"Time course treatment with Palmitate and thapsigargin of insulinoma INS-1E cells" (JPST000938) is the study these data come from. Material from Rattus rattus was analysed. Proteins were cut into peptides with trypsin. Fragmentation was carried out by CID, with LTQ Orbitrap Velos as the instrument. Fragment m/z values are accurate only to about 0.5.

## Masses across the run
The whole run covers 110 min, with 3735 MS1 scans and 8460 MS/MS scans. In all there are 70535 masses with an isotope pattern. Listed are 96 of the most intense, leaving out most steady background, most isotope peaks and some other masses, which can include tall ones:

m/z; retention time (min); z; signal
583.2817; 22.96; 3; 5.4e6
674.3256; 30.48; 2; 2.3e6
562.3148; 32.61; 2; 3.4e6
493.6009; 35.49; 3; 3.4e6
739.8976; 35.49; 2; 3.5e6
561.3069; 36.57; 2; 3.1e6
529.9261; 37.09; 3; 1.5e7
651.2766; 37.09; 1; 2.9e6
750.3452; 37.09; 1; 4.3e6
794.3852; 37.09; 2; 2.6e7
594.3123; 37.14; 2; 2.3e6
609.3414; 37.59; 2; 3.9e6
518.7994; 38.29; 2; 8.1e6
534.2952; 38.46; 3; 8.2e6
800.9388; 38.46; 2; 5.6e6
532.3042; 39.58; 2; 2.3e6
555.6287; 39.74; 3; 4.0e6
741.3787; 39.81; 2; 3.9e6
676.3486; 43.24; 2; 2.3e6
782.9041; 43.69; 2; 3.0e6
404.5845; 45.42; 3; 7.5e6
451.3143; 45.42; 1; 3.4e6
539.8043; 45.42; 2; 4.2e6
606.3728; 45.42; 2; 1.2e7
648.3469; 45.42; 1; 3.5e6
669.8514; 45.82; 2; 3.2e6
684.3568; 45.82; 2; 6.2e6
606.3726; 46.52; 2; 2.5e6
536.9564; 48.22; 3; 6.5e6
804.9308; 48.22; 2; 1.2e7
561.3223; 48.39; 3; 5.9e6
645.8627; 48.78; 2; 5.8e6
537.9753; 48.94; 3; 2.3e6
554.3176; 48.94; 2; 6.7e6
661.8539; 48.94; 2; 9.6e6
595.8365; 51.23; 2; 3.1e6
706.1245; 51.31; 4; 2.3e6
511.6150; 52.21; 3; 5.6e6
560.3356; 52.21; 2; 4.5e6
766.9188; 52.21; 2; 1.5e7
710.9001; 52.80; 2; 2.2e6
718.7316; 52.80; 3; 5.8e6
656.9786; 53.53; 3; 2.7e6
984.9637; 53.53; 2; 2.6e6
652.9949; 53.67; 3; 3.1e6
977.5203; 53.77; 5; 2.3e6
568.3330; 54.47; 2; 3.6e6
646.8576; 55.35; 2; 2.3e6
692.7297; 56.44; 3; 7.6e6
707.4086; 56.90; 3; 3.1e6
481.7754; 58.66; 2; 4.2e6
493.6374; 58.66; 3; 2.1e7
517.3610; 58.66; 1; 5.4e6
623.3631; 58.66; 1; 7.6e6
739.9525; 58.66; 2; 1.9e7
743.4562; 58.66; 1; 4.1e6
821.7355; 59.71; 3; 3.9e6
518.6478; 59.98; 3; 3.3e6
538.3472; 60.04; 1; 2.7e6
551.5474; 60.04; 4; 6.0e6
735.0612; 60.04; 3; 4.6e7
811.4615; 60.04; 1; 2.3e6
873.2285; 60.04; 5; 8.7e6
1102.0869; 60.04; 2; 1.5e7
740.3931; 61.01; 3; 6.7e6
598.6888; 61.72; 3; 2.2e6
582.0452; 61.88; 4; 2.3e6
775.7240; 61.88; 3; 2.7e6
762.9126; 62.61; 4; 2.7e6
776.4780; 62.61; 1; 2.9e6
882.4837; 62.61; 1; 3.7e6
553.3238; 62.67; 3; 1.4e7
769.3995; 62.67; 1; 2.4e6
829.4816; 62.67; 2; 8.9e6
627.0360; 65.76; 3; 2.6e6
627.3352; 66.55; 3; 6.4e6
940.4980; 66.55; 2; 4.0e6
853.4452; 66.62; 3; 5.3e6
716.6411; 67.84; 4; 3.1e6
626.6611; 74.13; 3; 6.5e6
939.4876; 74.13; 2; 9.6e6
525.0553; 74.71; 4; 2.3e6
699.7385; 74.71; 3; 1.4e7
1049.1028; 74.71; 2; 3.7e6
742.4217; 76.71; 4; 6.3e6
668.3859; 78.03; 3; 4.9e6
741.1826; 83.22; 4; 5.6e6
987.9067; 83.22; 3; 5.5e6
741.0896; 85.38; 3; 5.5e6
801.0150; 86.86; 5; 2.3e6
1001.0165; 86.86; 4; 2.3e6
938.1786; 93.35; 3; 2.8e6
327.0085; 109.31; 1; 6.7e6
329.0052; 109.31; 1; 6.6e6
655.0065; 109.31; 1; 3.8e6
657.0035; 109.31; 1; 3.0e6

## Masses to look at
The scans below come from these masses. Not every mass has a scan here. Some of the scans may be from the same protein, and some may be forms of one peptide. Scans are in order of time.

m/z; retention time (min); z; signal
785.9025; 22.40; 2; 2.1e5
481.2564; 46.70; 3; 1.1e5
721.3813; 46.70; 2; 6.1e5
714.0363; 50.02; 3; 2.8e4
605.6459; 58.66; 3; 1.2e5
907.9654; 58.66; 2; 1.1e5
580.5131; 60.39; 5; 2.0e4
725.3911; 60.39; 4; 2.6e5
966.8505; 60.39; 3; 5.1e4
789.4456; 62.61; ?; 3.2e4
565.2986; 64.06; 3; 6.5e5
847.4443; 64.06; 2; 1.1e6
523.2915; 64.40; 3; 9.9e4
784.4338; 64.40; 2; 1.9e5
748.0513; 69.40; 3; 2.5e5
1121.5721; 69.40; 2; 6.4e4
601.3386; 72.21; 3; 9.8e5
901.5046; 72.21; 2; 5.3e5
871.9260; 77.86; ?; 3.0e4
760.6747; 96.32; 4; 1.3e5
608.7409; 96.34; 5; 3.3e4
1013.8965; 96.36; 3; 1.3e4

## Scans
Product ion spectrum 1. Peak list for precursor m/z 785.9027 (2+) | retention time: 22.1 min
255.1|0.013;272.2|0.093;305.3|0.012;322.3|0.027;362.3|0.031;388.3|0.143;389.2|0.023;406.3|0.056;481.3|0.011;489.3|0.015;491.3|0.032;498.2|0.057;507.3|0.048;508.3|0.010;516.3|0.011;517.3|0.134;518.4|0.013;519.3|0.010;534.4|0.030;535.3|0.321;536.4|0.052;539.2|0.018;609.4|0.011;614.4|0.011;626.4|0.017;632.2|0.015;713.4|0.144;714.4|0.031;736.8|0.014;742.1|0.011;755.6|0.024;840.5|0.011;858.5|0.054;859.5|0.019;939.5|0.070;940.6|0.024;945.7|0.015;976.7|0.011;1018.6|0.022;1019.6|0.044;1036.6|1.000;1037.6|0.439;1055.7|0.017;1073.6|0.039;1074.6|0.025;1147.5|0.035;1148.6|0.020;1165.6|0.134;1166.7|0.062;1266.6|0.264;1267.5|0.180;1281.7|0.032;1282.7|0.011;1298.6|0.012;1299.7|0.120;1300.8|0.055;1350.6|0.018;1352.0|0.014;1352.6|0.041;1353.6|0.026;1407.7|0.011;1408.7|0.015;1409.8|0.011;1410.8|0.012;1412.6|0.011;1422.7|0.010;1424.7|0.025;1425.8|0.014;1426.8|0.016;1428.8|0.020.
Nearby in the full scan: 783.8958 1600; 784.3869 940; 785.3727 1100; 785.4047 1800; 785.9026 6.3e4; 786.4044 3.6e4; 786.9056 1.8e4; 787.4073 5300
Identified fragments:
272.2 y2 +PR
498.2 y4 +PE
713.4 y6 +SQ
939.5 y8 +PE
1036.6 y9 +P
1165.6 y10 +E
406.3 b1 +[+304.2054]-T
535.3 b2 +E
858.5 b5 +PPE
1073.6 b7 +SQ
1299.7 b9 +PE
1018.6 y9-H2O
1019.6 y9-NH3
1147.5 y10-H2O
517.3 b2-H2O
1281.7 b9-H2O
507.3 a2
518.4 b2-H2O+i
536.4 b2+i
714.4 y6+i
859.5 b5+i
940.6 y8+i
1037.6 y9+i
1074.6 b7+i
1166.7 y10+i
1300.8 b9+i
Call: [+304.2054]-TEPPESQPEPR (very strong, 99%)
Protein: Zinc finger protein 512 (Zfp512, A0A8I6A0X6, Rattus norvegicus)

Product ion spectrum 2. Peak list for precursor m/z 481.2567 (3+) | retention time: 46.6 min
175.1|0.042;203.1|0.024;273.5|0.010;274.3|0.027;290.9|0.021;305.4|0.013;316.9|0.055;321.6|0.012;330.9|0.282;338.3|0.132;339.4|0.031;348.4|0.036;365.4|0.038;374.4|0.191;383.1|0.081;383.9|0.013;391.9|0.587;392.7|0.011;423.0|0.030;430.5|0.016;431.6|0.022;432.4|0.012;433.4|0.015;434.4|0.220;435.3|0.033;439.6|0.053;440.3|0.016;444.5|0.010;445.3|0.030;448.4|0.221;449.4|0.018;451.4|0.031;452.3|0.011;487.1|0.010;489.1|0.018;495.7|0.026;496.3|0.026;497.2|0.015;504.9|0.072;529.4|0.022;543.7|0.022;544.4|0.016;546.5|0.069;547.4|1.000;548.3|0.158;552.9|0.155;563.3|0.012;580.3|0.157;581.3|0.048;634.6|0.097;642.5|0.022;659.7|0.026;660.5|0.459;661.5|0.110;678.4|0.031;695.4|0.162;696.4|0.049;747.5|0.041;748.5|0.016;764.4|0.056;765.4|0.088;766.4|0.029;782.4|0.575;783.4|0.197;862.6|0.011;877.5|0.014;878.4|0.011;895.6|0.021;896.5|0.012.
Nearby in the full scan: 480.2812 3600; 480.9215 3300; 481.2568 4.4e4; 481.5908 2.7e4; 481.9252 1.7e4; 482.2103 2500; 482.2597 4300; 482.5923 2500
Identified fragments:
175.1 y1 +R
338.3 y2 +Y
580.3 y4 +NQ
290.9 y4^2
695.4 y5 +D
348.4 y5^2
782.4 y6 +S
391.9 y6^2
895.6 y7 +I
504.9 y8^2 +L
434.4 b1 +[+304.2054]-E
547.4 b2 +L
660.5 b3 +I
330.9 b3^2
747.5 b4 +S
374.4 b4^2
862.6 b5 +D
552.9 b7^2 +NQ
634.6 b8^2 +Y
764.4 y6-H2O
765.4 y6-NH3
529.4 b2-H2O
642.5 b3-H2O
365.4 b4-H2O^2
448.4 y7^2 or y3-H2O
435.3 b1+i
548.3 b2+i
581.3 y4+i
661.5 b3+i
696.4 y5+i
748.5 b4+i
766.4 y6-NH3+i
783.4 y6+i
896.5 y7+i
Call: [+304.2054]-ELISDNQYR (very strong, 99%)
Protein: DNA replication licensing factor MCM3 (Mcm3, D3ZFP4, Rattus norvegicus)

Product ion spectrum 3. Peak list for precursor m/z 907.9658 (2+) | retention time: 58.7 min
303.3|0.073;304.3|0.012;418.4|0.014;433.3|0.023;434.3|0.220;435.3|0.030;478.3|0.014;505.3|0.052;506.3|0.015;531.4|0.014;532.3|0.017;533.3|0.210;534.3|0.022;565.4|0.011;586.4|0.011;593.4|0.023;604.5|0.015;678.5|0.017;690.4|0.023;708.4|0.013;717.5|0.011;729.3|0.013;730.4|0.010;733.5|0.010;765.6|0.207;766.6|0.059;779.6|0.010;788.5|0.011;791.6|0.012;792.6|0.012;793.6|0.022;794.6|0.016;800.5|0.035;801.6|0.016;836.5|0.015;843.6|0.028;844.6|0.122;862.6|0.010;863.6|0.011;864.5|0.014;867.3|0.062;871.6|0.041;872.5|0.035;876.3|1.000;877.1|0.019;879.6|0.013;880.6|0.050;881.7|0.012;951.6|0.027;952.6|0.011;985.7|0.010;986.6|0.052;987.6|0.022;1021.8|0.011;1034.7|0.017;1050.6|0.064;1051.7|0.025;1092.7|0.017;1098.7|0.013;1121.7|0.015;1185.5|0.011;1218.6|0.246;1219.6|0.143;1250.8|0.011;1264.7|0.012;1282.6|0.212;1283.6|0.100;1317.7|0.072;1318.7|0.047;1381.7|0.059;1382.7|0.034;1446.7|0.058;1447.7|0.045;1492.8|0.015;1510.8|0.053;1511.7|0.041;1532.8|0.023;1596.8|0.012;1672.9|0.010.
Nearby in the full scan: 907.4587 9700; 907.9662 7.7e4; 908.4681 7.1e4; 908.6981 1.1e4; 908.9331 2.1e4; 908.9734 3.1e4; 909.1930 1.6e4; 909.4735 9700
Identified fragments:
565.4 y4
678.5 y5 +L
765.6 y6 +S
880.6 y7 +D
951.6 y8 +A
593.4 y10^2 +SM[+15.9949]
1282.6 y11 +P
1381.7 y12 +V
434.3 b1 +[+304.2054]-E
533.3 b2 +V
1050.6 b7
1510.8 b11-NH3
505.3 a2
435.3 b1+i
534.3 b2+i
766.6 y6+i
881.7 y7+i
952.6 y8+i
1051.7 b7+i
1283.6 y11+i
1382.7 y12+i
1511.7 b11-NH3+i
Call: [+304.2054]-EVPSM[+15.9949]ADSLYNIR (very strong, 99%)
Protein: Calmodulin-regulated spectrin-associated protein 1 (Camsap1, D3Z8E6, Rattus norvegicus)

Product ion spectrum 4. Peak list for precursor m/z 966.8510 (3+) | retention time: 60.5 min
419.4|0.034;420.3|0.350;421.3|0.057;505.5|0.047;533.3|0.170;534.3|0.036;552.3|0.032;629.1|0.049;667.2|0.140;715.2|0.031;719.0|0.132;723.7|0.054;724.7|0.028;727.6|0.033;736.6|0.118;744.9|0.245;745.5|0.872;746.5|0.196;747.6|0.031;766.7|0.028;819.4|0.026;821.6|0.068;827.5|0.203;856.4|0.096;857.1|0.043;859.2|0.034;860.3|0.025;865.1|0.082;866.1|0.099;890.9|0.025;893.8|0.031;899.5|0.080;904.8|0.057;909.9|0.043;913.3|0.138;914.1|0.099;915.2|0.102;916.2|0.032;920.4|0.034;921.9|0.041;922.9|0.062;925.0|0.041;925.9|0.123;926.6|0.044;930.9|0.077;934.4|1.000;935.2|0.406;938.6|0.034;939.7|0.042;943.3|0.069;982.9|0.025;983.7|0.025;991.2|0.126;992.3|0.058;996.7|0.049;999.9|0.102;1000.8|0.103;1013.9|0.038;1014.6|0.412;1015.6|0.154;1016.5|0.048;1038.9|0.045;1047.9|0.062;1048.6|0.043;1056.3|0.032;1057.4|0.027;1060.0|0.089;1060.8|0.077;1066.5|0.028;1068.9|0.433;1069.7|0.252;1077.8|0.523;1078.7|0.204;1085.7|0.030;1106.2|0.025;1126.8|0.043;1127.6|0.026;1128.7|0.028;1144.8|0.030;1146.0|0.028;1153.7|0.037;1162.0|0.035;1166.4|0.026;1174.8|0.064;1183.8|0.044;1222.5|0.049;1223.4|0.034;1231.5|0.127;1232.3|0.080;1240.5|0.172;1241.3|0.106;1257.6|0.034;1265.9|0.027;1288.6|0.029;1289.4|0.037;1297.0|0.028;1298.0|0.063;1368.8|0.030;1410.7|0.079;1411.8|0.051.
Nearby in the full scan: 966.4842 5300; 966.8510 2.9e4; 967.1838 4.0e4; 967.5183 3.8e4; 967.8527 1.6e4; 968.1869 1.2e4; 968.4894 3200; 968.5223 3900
Identified fragments:
667.2 y10^2
744.9 y11^2 +R
1000.8 y16^2
1077.8 y18^2 +GP
719.0 y18^3
1240.5 y21^2 +LPD
827.5 y21^3
420.3 b1 +[+304.2054]-D
533.3 b2 +L
899.5 b6
1014.6 b7 +D
1085.7 b8 +A
1410.7 b11 +PID
1068.9 y18-H2O^2
421.3 b1+i
534.3 b2+i
1015.6 b7+i
1411.8 b11+i
Call: [+304.2054]-DLPDGPDAPIDRQQYLRQEVLR (very strong, 99%)
Protein: Synaptosomal-associated protein 29 (Snap29, F7FPA1, Rattus norvegicus)

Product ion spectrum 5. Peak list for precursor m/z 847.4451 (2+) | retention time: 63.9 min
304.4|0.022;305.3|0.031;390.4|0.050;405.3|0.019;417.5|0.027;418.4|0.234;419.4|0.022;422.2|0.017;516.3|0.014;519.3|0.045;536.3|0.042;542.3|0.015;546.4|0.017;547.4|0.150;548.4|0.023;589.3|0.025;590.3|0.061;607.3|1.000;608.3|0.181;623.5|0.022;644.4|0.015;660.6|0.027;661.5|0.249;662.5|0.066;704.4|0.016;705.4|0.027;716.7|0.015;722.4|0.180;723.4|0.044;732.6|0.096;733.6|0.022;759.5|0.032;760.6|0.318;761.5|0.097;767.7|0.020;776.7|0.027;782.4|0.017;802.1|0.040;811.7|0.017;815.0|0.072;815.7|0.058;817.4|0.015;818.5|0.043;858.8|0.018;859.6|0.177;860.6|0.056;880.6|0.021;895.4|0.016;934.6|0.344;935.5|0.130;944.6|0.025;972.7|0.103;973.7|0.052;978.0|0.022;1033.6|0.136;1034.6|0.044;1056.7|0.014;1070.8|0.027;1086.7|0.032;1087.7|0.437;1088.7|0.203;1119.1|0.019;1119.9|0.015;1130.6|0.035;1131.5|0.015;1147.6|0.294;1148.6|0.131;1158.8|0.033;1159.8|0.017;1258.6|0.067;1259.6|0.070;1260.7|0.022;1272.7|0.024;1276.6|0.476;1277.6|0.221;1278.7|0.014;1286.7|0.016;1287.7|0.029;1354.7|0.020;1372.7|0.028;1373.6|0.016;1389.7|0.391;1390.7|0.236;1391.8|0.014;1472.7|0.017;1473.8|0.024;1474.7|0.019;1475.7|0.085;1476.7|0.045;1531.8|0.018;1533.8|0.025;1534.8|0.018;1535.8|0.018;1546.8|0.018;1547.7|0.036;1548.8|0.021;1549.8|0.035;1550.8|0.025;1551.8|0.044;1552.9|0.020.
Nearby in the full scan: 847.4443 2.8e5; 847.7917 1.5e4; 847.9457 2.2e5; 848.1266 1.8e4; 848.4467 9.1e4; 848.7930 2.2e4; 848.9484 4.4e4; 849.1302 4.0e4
Identified fragments:
536.3 y4
607.3 y5 +A
722.4 y6 +D
934.6 y8 +VL
1033.6 y9 +V
1147.6 y10 +N
1276.6 y11 +E
418.4 b1 +[+304.2054]-I
547.4 b2 +E
661.5 b3 +N
760.6 b4 +V
859.6 b5 +V
972.7 b6 +L
1087.7 b7 +D
1158.8 b8 +A
1272.7 b9 +N
589.3 y5-H2O
590.3 y5-NH3
705.4 y6-NH3
818.5 y7-NH3
1130.6 y10-NH3
1258.6 y11-H2O
1259.6 y11-NH3
1070.8 b7-NH3
390.4 a1
732.6 a4
419.4 b1+i
548.4 b2+i
608.3 y5+i
662.5 b3+i
723.4 y6+i
761.5 b4+i
860.6 b5+i
935.5 y8+i
973.7 b6+i
1034.6 y9+i
1088.7 b7+i
1131.5 y10-NH3+i
1148.6 y10+i
1159.8 b8+i
1260.7 y11-NH3+i
1277.6 y11+i
Call: [+304.2054]-IENVVLDANC[+57.0215]SR (very strong, 99%)
Protein: Polyadenylate-binding protein-interacting protein 1 (Paip1, A0A0G2JVP5, Rattus norvegicus)

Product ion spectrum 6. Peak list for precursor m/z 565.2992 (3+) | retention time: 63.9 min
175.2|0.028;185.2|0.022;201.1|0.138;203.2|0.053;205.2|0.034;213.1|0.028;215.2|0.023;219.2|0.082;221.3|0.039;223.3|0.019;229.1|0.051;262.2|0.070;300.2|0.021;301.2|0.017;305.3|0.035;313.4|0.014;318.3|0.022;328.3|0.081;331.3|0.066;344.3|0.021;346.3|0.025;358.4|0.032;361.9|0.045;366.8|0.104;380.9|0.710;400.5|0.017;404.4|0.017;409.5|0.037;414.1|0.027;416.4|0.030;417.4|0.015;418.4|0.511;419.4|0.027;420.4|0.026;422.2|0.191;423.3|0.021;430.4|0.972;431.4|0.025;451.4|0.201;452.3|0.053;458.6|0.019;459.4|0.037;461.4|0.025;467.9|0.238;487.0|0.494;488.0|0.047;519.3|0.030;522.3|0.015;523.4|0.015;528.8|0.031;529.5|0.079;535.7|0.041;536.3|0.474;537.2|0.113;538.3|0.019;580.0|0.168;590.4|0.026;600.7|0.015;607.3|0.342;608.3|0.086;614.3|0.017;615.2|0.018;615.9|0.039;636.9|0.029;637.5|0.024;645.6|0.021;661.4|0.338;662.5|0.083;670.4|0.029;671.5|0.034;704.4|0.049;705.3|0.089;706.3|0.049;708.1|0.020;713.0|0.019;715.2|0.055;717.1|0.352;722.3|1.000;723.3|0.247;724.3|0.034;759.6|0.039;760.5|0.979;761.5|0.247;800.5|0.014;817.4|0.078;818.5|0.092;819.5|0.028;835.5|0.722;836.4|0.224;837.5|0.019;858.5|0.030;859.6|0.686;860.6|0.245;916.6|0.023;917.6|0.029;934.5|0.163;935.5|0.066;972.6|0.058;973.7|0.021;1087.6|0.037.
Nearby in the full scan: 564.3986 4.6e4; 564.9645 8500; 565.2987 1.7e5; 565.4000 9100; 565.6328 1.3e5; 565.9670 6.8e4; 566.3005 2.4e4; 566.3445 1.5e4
Same neutral mass as scan 5, at another charge and at about the same time. The peaks in common include that scan's b3, b5, b6, y4, y5, y6 and y8.
Identified fragments:
175.2 y1 +R
262.2 y2 +S
422.2 y3 +C[+57.0215]
536.3 y4 +N
607.3 y5 +A
722.3 y6 +D
835.5 y7 +L
934.5 y8 +V
467.9 y8^2
661.4 b3 +[+304.2054]-IEN
380.9 b4^2 +V
859.6 b5 +V
430.4 b5^2
972.6 b6 +L
487.0 b6^2
580.0 b8^2 +DA
717.1 b10^2 +NC[+57.0215]
704.4 y6-H2O
705.3 y6-NH3
418.4 y7^2 or b1
760.5 b4 or b11^2
423.3 y3+i
537.2 y4+i
608.3 y5+i
662.5 b3+i
706.3 y6-NH3+i
723.3 y6+i
836.4 y7+i
860.6 b5+i
935.5 y8+i
973.7 b6+i
Call: [+304.2054]-IENVVLDANC[+57.0215]SR (very strong, 99%)
Protein: Polyadenylate-binding protein-interacting protein 1 (Paip1, A0A0G2JVP5, Rattus norvegicus)

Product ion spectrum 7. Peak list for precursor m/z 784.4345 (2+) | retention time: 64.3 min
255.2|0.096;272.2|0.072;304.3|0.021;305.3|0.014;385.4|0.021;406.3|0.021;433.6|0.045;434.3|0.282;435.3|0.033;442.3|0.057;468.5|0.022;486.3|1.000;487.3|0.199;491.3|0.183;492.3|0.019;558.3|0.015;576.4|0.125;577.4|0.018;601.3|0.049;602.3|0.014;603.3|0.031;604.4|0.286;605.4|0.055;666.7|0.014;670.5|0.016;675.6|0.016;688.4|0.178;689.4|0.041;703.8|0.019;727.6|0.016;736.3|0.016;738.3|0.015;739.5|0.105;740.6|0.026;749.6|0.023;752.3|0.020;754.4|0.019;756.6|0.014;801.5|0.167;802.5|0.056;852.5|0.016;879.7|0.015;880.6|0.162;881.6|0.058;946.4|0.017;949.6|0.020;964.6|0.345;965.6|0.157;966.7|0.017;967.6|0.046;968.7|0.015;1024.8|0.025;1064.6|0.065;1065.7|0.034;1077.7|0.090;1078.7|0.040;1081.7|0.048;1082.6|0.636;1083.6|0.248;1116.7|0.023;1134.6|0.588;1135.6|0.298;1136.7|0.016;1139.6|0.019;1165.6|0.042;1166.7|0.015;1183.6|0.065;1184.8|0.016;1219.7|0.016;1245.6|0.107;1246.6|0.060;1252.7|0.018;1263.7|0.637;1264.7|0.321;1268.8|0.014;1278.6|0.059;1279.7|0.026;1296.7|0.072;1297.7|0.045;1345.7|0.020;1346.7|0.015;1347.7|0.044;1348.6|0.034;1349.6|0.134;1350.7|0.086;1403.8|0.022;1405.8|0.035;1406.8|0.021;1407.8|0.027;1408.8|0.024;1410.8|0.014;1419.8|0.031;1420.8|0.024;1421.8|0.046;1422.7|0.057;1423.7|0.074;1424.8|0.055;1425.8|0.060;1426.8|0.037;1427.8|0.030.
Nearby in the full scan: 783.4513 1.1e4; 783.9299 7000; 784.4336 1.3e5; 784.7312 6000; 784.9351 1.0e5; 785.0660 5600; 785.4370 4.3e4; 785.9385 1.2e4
Identified fragments:
272.2 y2 +PR
385.4 y3 +L
486.3 y4 +T
601.3 y5 +D
688.4 y6 +S
801.5 y7 +L
964.6 y8 +Y
1077.7 y9 +L
1134.6 y10 +G
434.3 b1 +[+304.2054]-E
491.3 b2 +G
604.4 b3 +L
880.6 b5 +YL
967.6 b6 +S
1082.6 b7 +D
1183.6 b8 +T
1296.7 b9 +L
255.2 y2-NH3
1116.7 y10-H2O
749.6 b4-H2O
1064.6 b7-H2O
1165.6 b8-H2O
406.3 a1
576.4 a3
739.5 a4
435.3 b1+i
487.3 y4+i
492.3 b2+i
602.3 y5+i
605.4 b3+i
689.4 y6+i
802.5 y7+i
881.6 b5+i
965.6 y8+i
968.7 b6+i
1065.7 b7-H2O+i
1078.7 y9+i
1083.6 b7+i
1135.6 y10+i
1166.7 b8-H2O+i
1184.8 b8+i
1297.7 b9+i
Call: [+304.2054]-EGLYLSDTLPR (very strong, 99%)
Protein: Pleckstrin homology-like domain, family B, member 2 (Phldb2, D4A779, Rattus norvegicus)

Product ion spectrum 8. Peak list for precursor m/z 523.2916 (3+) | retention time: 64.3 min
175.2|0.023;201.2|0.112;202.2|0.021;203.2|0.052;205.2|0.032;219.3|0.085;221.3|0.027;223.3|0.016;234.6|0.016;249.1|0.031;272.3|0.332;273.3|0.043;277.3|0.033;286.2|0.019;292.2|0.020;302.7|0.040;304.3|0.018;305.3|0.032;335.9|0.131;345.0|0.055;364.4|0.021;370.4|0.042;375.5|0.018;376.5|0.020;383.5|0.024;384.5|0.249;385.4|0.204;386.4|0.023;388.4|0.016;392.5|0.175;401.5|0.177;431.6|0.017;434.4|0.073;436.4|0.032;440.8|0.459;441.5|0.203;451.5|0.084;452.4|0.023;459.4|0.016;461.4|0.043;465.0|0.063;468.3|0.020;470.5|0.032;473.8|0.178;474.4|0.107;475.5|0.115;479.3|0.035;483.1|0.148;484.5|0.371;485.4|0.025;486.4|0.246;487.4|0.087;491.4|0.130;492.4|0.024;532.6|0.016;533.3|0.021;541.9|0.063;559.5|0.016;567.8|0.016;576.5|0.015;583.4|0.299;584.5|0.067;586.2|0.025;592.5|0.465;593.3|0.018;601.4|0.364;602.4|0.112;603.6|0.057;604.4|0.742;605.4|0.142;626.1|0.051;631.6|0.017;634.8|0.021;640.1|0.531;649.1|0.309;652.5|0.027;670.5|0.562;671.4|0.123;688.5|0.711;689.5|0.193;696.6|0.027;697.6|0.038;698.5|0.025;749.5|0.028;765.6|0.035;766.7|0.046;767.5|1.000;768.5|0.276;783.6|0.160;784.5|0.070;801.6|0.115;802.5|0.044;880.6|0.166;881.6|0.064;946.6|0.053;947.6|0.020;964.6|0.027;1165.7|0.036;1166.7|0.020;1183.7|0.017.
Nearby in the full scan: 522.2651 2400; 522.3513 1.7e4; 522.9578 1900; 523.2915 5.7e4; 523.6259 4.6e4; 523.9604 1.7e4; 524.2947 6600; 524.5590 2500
Same neutral mass as scan 7, in a different charge state and at about the same time. The peaks in common include that scan's b8, y2, y3, y4, y5, y6, y7 and y8.
Identified fragments:
175.2 y1 +R
272.3 y2 +P
385.4 y3 +L
486.4 y4 +T
601.4 y5 +D
688.5 y6 +S
345.0 y6^2
801.6 y7 +L
401.5 y7^2
964.6 y8 +Y
483.1 y8^2
434.4 b1 +[+304.2054]-E
491.4 b2 +G
604.4 b3 +L
767.5 b4 +Y
384.5 b4^2
880.6 b5 +L
440.8 b5^2
484.5 b6^2 +S
541.9 b7^2 +D
1183.7 b8 +T
592.5 b8^2
649.1 b9^2 +L
697.6 b10^2 +P
335.9 y6-H2O^2
783.6 y7-H2O
392.5 y7-H2O^2
946.6 y8-H2O
473.8 y8-H2O^2
749.5 b4-H2O
475.5 b6-H2O^2
1165.7 b8-H2O
640.1 b9-H2O^2
583.4 b8-H2O^2 or y5-H2O
386.4 y3+i
487.4 y4+i
492.4 b2+i
602.4 y5+i
605.4 b3+i
689.5 y6+i
768.5 b4+i
802.5 y7+i
881.6 b5+i
947.6 y8-H2O+i
1166.7 b8-H2O+i
Call: [+304.2054]-EGLYLSDTLPR (very strong, 99%)
Protein: Pleckstrin homology-like domain, family B, member 2 (Phldb2, D4A779, Rattus norvegicus)

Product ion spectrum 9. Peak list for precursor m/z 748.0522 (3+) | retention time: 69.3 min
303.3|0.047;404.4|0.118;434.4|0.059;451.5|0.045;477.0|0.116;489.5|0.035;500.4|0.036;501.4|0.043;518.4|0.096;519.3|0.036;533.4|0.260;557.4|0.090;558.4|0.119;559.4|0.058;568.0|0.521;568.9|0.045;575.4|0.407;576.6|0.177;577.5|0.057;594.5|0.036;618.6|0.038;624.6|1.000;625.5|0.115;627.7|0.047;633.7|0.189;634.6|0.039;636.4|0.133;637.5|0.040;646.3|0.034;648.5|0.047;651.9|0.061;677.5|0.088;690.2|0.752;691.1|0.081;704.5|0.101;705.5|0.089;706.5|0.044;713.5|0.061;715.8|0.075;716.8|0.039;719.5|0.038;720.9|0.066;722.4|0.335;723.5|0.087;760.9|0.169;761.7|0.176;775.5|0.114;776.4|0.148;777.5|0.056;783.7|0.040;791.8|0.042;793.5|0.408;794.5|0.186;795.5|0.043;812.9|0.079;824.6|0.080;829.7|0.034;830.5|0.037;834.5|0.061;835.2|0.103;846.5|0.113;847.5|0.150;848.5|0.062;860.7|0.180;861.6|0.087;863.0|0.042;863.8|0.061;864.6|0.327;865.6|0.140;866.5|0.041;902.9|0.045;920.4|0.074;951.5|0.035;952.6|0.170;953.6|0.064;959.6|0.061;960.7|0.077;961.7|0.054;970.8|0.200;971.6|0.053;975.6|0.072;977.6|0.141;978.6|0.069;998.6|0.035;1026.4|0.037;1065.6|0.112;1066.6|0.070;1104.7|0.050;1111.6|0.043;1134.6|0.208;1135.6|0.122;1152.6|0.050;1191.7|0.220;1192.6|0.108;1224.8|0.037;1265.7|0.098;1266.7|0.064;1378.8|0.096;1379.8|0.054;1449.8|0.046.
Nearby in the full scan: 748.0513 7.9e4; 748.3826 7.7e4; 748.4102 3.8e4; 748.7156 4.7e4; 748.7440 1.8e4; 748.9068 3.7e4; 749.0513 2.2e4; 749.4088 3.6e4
Identified fragments:
303.3 y2 +QR
404.4 y3 +T
518.4 y4 +N
575.4 y5 +G
722.4 y6 +M[+15.9949]
793.5 y7 +A
864.6 y8 +A
977.6 y9 +L
489.5 y9^2
783.7 y14^2
847.5 y15^2 +Q
434.4 b1 +[+304.2054]-E
677.5 b3 +DQ
824.6 b4 +F
952.6 b5 +Q
477.0 b5^2
1065.6 b6 +L
533.4 b6^2
1152.6 b7 +S
1265.7 b8 +L
633.7 b8^2
1378.8 b9 +L
690.2 b9^2
760.9 b11^2 +AA
834.5 b12^2 +M[+15.9949]
970.8 b15^2 +GNT
500.4 y4-H2O
501.4 y4-NH3
557.4 y5-H2O
558.4 y5-NH3
704.5 y6-H2O
775.5 y7-H2O
776.4 y7-NH3
846.5 y8-H2O
1134.6 b7-H2O
624.6 b8-H2O^2
519.3 y4+i
559.4 y5-NH3+i
576.6 y5+i
723.5 y6+i
777.5 y7-NH3+i
794.5 y7+i
865.6 y8+i
953.6 b5+i
978.6 y9+i
1066.6 b6+i
1266.7 b8+i
1379.8 b9+i
Call: [+304.2054]-EDQFQLSLLAAM[+15.9949]GNTQR (very strong, 99%)
Protein: Coatomer subunit beta (Copb1, P23514, Rattus norvegicus)

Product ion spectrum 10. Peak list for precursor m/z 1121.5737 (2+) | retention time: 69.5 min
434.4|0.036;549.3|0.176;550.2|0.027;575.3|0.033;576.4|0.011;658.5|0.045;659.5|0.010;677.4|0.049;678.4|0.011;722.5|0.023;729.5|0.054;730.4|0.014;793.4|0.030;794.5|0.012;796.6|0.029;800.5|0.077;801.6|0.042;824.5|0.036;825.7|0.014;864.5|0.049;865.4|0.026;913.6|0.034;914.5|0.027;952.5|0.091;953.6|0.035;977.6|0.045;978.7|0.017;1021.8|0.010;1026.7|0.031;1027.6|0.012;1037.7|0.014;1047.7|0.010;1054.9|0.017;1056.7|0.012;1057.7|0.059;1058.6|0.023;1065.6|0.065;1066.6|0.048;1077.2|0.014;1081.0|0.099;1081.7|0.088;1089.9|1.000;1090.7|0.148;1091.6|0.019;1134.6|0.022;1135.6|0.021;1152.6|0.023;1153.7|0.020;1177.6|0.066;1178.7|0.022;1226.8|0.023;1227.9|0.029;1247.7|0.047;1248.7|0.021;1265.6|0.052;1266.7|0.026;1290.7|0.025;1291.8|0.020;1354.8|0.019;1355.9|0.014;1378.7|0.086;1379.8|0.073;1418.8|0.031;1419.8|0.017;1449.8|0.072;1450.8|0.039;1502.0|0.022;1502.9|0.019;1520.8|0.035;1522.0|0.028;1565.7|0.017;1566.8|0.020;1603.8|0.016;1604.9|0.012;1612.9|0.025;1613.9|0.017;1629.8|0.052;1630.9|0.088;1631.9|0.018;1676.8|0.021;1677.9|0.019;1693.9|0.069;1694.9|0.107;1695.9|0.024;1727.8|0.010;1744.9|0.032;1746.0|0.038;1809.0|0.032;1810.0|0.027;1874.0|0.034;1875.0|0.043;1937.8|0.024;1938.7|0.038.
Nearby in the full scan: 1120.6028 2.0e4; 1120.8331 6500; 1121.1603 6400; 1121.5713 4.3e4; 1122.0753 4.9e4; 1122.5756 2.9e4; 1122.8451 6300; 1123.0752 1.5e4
Same neutral mass as scan 9, at another charge and at about the same time. Shared peaks include that scan's b7, b8, b9, y5, y6, y7, y8 and y9.
Identified fragments:
575.3 y5
722.5 y6 +M[+15.9949]
793.4 y7 +A
864.5 y8 +A
977.6 y9 +L
1090.7 y10 +L
1177.6 y11 +S
1290.7 y12 +L
1418.8 y13 +Q
1693.9 y15 +QF
1809.0 y16 +D
434.4 b1 +[+304.2054]-E
549.3 b2 +D
677.4 b3 +Q
824.5 b4 +F
952.5 b5 +Q
1065.6 b6 +L
1152.6 b7 +S
1265.6 b8 +L
1378.7 b9 +L
1449.8 b10 +A
1520.8 b11 +A
1676.8 y15-NH3
1134.6 b7-H2O
1247.7 b8-H2O
796.6 a4
550.2 b2+i
576.4 y5+i
678.4 b3+i
794.5 y7+i
825.7 b4+i
865.4 y8+i
953.6 b5+i
978.7 y9+i
1066.6 b6+i
1091.6 y10+i
1153.7 b7+i
1178.7 y11+i
1266.7 b8+i
1291.8 y12+i
1379.8 b9+i
1419.8 y13+i
1450.8 b10+i
1522.0 b11+i
1677.9 y15-NH3+i
1810.0 y16+i
Call: [+304.2054]-EDQFQLSLLAAM[+15.9949]GNTQR (very strong, 99%)
Protein: Coatomer subunit beta (Copb1, P23514, Rattus norvegicus)

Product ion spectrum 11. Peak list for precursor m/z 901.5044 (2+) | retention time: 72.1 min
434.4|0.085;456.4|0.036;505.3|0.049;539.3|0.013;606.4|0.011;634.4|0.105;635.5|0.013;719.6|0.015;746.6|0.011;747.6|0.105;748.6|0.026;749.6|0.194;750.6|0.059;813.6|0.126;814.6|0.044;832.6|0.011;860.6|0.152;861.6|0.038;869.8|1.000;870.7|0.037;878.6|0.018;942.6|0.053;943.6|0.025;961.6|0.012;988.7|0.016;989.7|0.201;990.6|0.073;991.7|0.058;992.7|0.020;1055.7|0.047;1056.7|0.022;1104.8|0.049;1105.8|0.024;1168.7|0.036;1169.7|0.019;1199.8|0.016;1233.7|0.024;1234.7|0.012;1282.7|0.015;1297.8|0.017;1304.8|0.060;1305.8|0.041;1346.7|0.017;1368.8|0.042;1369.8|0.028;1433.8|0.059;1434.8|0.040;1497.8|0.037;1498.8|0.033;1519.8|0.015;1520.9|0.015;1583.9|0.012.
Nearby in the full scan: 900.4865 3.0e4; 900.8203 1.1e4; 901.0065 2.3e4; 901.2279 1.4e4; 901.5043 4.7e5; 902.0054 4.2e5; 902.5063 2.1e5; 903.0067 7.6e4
Identified fragments:
456.4 y4
813.6 y7 +PLM[+15.9949]
942.6 y8 +E
1055.7 y9 +L
1168.7 y10 +L
1368.8 y12 +AE
434.4 b1 +[+304.2054]-E
505.3 b2 +A
634.4 b3 +E
747.6 b4 +L
860.6 b5 +L
989.7 b6 +E
1199.8 b8 +PL
606.4 a3
635.5 b3+i
748.6 b4+i
814.6 y7+i
861.6 b5+i
943.6 y8+i
990.6 b6+i
1056.7 y9+i
1169.7 y10+i
1369.8 y12+i
Call: [+304.2054]-EAELLEPLM[+15.9949]PAIR (very strong, 99%)
Protein: Coatomer subunit beta (Copb1, P23514, Rattus norvegicus)

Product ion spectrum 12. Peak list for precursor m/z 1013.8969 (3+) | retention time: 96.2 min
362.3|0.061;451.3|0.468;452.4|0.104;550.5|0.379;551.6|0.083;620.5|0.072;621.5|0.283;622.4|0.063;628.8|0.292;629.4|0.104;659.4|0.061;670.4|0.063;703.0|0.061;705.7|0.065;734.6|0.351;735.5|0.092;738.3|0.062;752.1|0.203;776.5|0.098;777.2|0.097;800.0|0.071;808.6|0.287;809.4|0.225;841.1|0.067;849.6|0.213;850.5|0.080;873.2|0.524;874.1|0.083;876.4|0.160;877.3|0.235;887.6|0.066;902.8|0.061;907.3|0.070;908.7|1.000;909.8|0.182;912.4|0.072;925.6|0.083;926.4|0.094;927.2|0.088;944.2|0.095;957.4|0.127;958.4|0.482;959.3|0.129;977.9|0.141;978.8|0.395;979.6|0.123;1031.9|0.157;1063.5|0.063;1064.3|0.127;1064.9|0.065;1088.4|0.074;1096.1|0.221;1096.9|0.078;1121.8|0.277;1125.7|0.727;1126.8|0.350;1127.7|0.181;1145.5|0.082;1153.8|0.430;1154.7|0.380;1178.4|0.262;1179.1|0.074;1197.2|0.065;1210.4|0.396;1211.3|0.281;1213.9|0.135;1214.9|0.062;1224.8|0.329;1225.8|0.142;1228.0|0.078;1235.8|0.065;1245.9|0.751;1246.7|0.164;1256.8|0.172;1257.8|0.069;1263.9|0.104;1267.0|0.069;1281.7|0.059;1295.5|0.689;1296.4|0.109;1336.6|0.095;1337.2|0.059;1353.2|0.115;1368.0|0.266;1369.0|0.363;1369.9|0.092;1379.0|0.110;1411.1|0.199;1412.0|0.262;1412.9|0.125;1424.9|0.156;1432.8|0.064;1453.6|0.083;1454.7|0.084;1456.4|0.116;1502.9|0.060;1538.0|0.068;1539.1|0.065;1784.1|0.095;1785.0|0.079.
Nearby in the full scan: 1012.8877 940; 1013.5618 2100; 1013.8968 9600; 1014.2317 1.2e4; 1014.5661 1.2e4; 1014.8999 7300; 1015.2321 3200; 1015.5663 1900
Identified fragments:
451.3 y1 +K[+304.2054]
550.5 y2 +V
621.5 y3 +A
734.6 y4 +L
849.6 y5 +D
978.8 y6 +E
1125.7 y7 +F
1224.8 y8 +V
1424.9 y10 +EA
1538.0 y11 +I
1784.1 y13 +M[+15.9949]V
362.3 b1 +[+304.2054]-G
1256.8 b6
1502.9 b8 +M[+15.9949]V
752.1 b8^2
808.6 b9^2 +I
873.2 b10^2 +E
908.7 b11^2 +A
958.4 b12^2 +V
1031.9 b13^2 +F
1096.1 b14^2 +E
1153.8 b15^2 +D
1210.4 b16^2 +L
1245.9 b17^2 +A
1295.5 b18^2 +V
620.5 b3-H2O
452.4 y1+i
551.6 y2+i
622.4 y3+i
735.5 y4+i
850.5 y5+i
979.6 y6+i
1126.8 y7+i
1225.8 y8+i
1257.8 b6+i
1539.1 y11+i
1785.0 y13+i
Call: [+304.2054]-GFEK[+304.2054]ADM[+15.9949]VIEAVFEDLAVK[+304.2054] (very strong, 99%)
Protein: Trifunctional enzyme subunit alpha, mitochondrial (Hadha, Q64428, Rattus norvegicus)

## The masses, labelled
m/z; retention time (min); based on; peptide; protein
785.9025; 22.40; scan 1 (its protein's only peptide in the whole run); [+304.2054]-TEPPESQPEPR; Zfp512 (rests on one peptide)
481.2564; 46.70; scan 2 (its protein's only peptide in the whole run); [+304.2054]-ELISDNQYR; Mcm3 (rests on one peptide)
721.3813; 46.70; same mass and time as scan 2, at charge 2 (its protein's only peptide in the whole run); [+304.2054]-ELISDNQYR; Mcm3 (rests on one peptide)
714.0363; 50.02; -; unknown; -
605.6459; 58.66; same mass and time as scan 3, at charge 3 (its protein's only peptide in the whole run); [+304.2054]-EVPSM[+15.9949]ADSLYNIR; Camsap1 (rests on one peptide)
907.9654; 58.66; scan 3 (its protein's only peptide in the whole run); [+304.2054]-EVPSM[+15.9949]ADSLYNIR; Camsap1 (rests on one peptide)
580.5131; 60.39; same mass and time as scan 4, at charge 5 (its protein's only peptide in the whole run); [+304.2054]-DLPDGPDAPIDRQQYLRQEVLR; Snap29 (rests on one peptide)
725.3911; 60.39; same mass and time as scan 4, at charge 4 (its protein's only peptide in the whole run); [+304.2054]-DLPDGPDAPIDRQQYLRQEVLR; Snap29 (rests on one peptide)
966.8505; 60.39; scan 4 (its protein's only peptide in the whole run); [+304.2054]-DLPDGPDAPIDRQQYLRQEVLR; Snap29 (rests on one peptide)
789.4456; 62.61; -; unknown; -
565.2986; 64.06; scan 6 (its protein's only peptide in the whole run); [+304.2054]-IENVVLDANC[+57.0215]SR; Paip1 (rests on one peptide)
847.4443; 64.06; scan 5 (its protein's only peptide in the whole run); [+304.2054]-IENVVLDANC[+57.0215]SR; Paip1 (rests on one peptide)
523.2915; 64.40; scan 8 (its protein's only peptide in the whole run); [+304.2054]-EGLYLSDTLPR; Phldb2 (rests on one peptide)
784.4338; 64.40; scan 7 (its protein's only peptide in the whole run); [+304.2054]-EGLYLSDTLPR; Phldb2 (rests on one peptide)
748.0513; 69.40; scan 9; [+304.2054]-EDQFQLSLLAAM[+15.9949]GNTQR; Copb1
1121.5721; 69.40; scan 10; [+304.2054]-EDQFQLSLLAAM[+15.9949]GNTQR; Copb1
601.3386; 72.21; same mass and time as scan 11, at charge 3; [+304.2054]-EAELLEPLM[+15.9949]PAIR; Copb1
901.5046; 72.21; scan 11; [+304.2054]-EAELLEPLM[+15.9949]PAIR; Copb1
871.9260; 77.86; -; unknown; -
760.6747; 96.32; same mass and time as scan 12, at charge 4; [+304.2054]-GFEK[+304.2054]ADM[+15.9949]VIEAVFEDLAVK[+304.2054]; Hadha
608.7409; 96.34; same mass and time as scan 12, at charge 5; [+304.2054]-GFEK[+304.2054]ADM[+15.9949]VIEAVFEDLAVK[+304.2054]; Hadha
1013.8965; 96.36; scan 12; [+304.2054]-GFEK[+304.2054]ADM[+15.9949]VIEAVFEDLAVK[+304.2054]; Hadha

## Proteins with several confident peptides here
- Scans 9, 10 and 11: 2 peptides of Coatomer subunit beta (Copb1, P23514, Rattus norvegicus). These scans cover residues 129-141 and 686-702 of its 953 residues.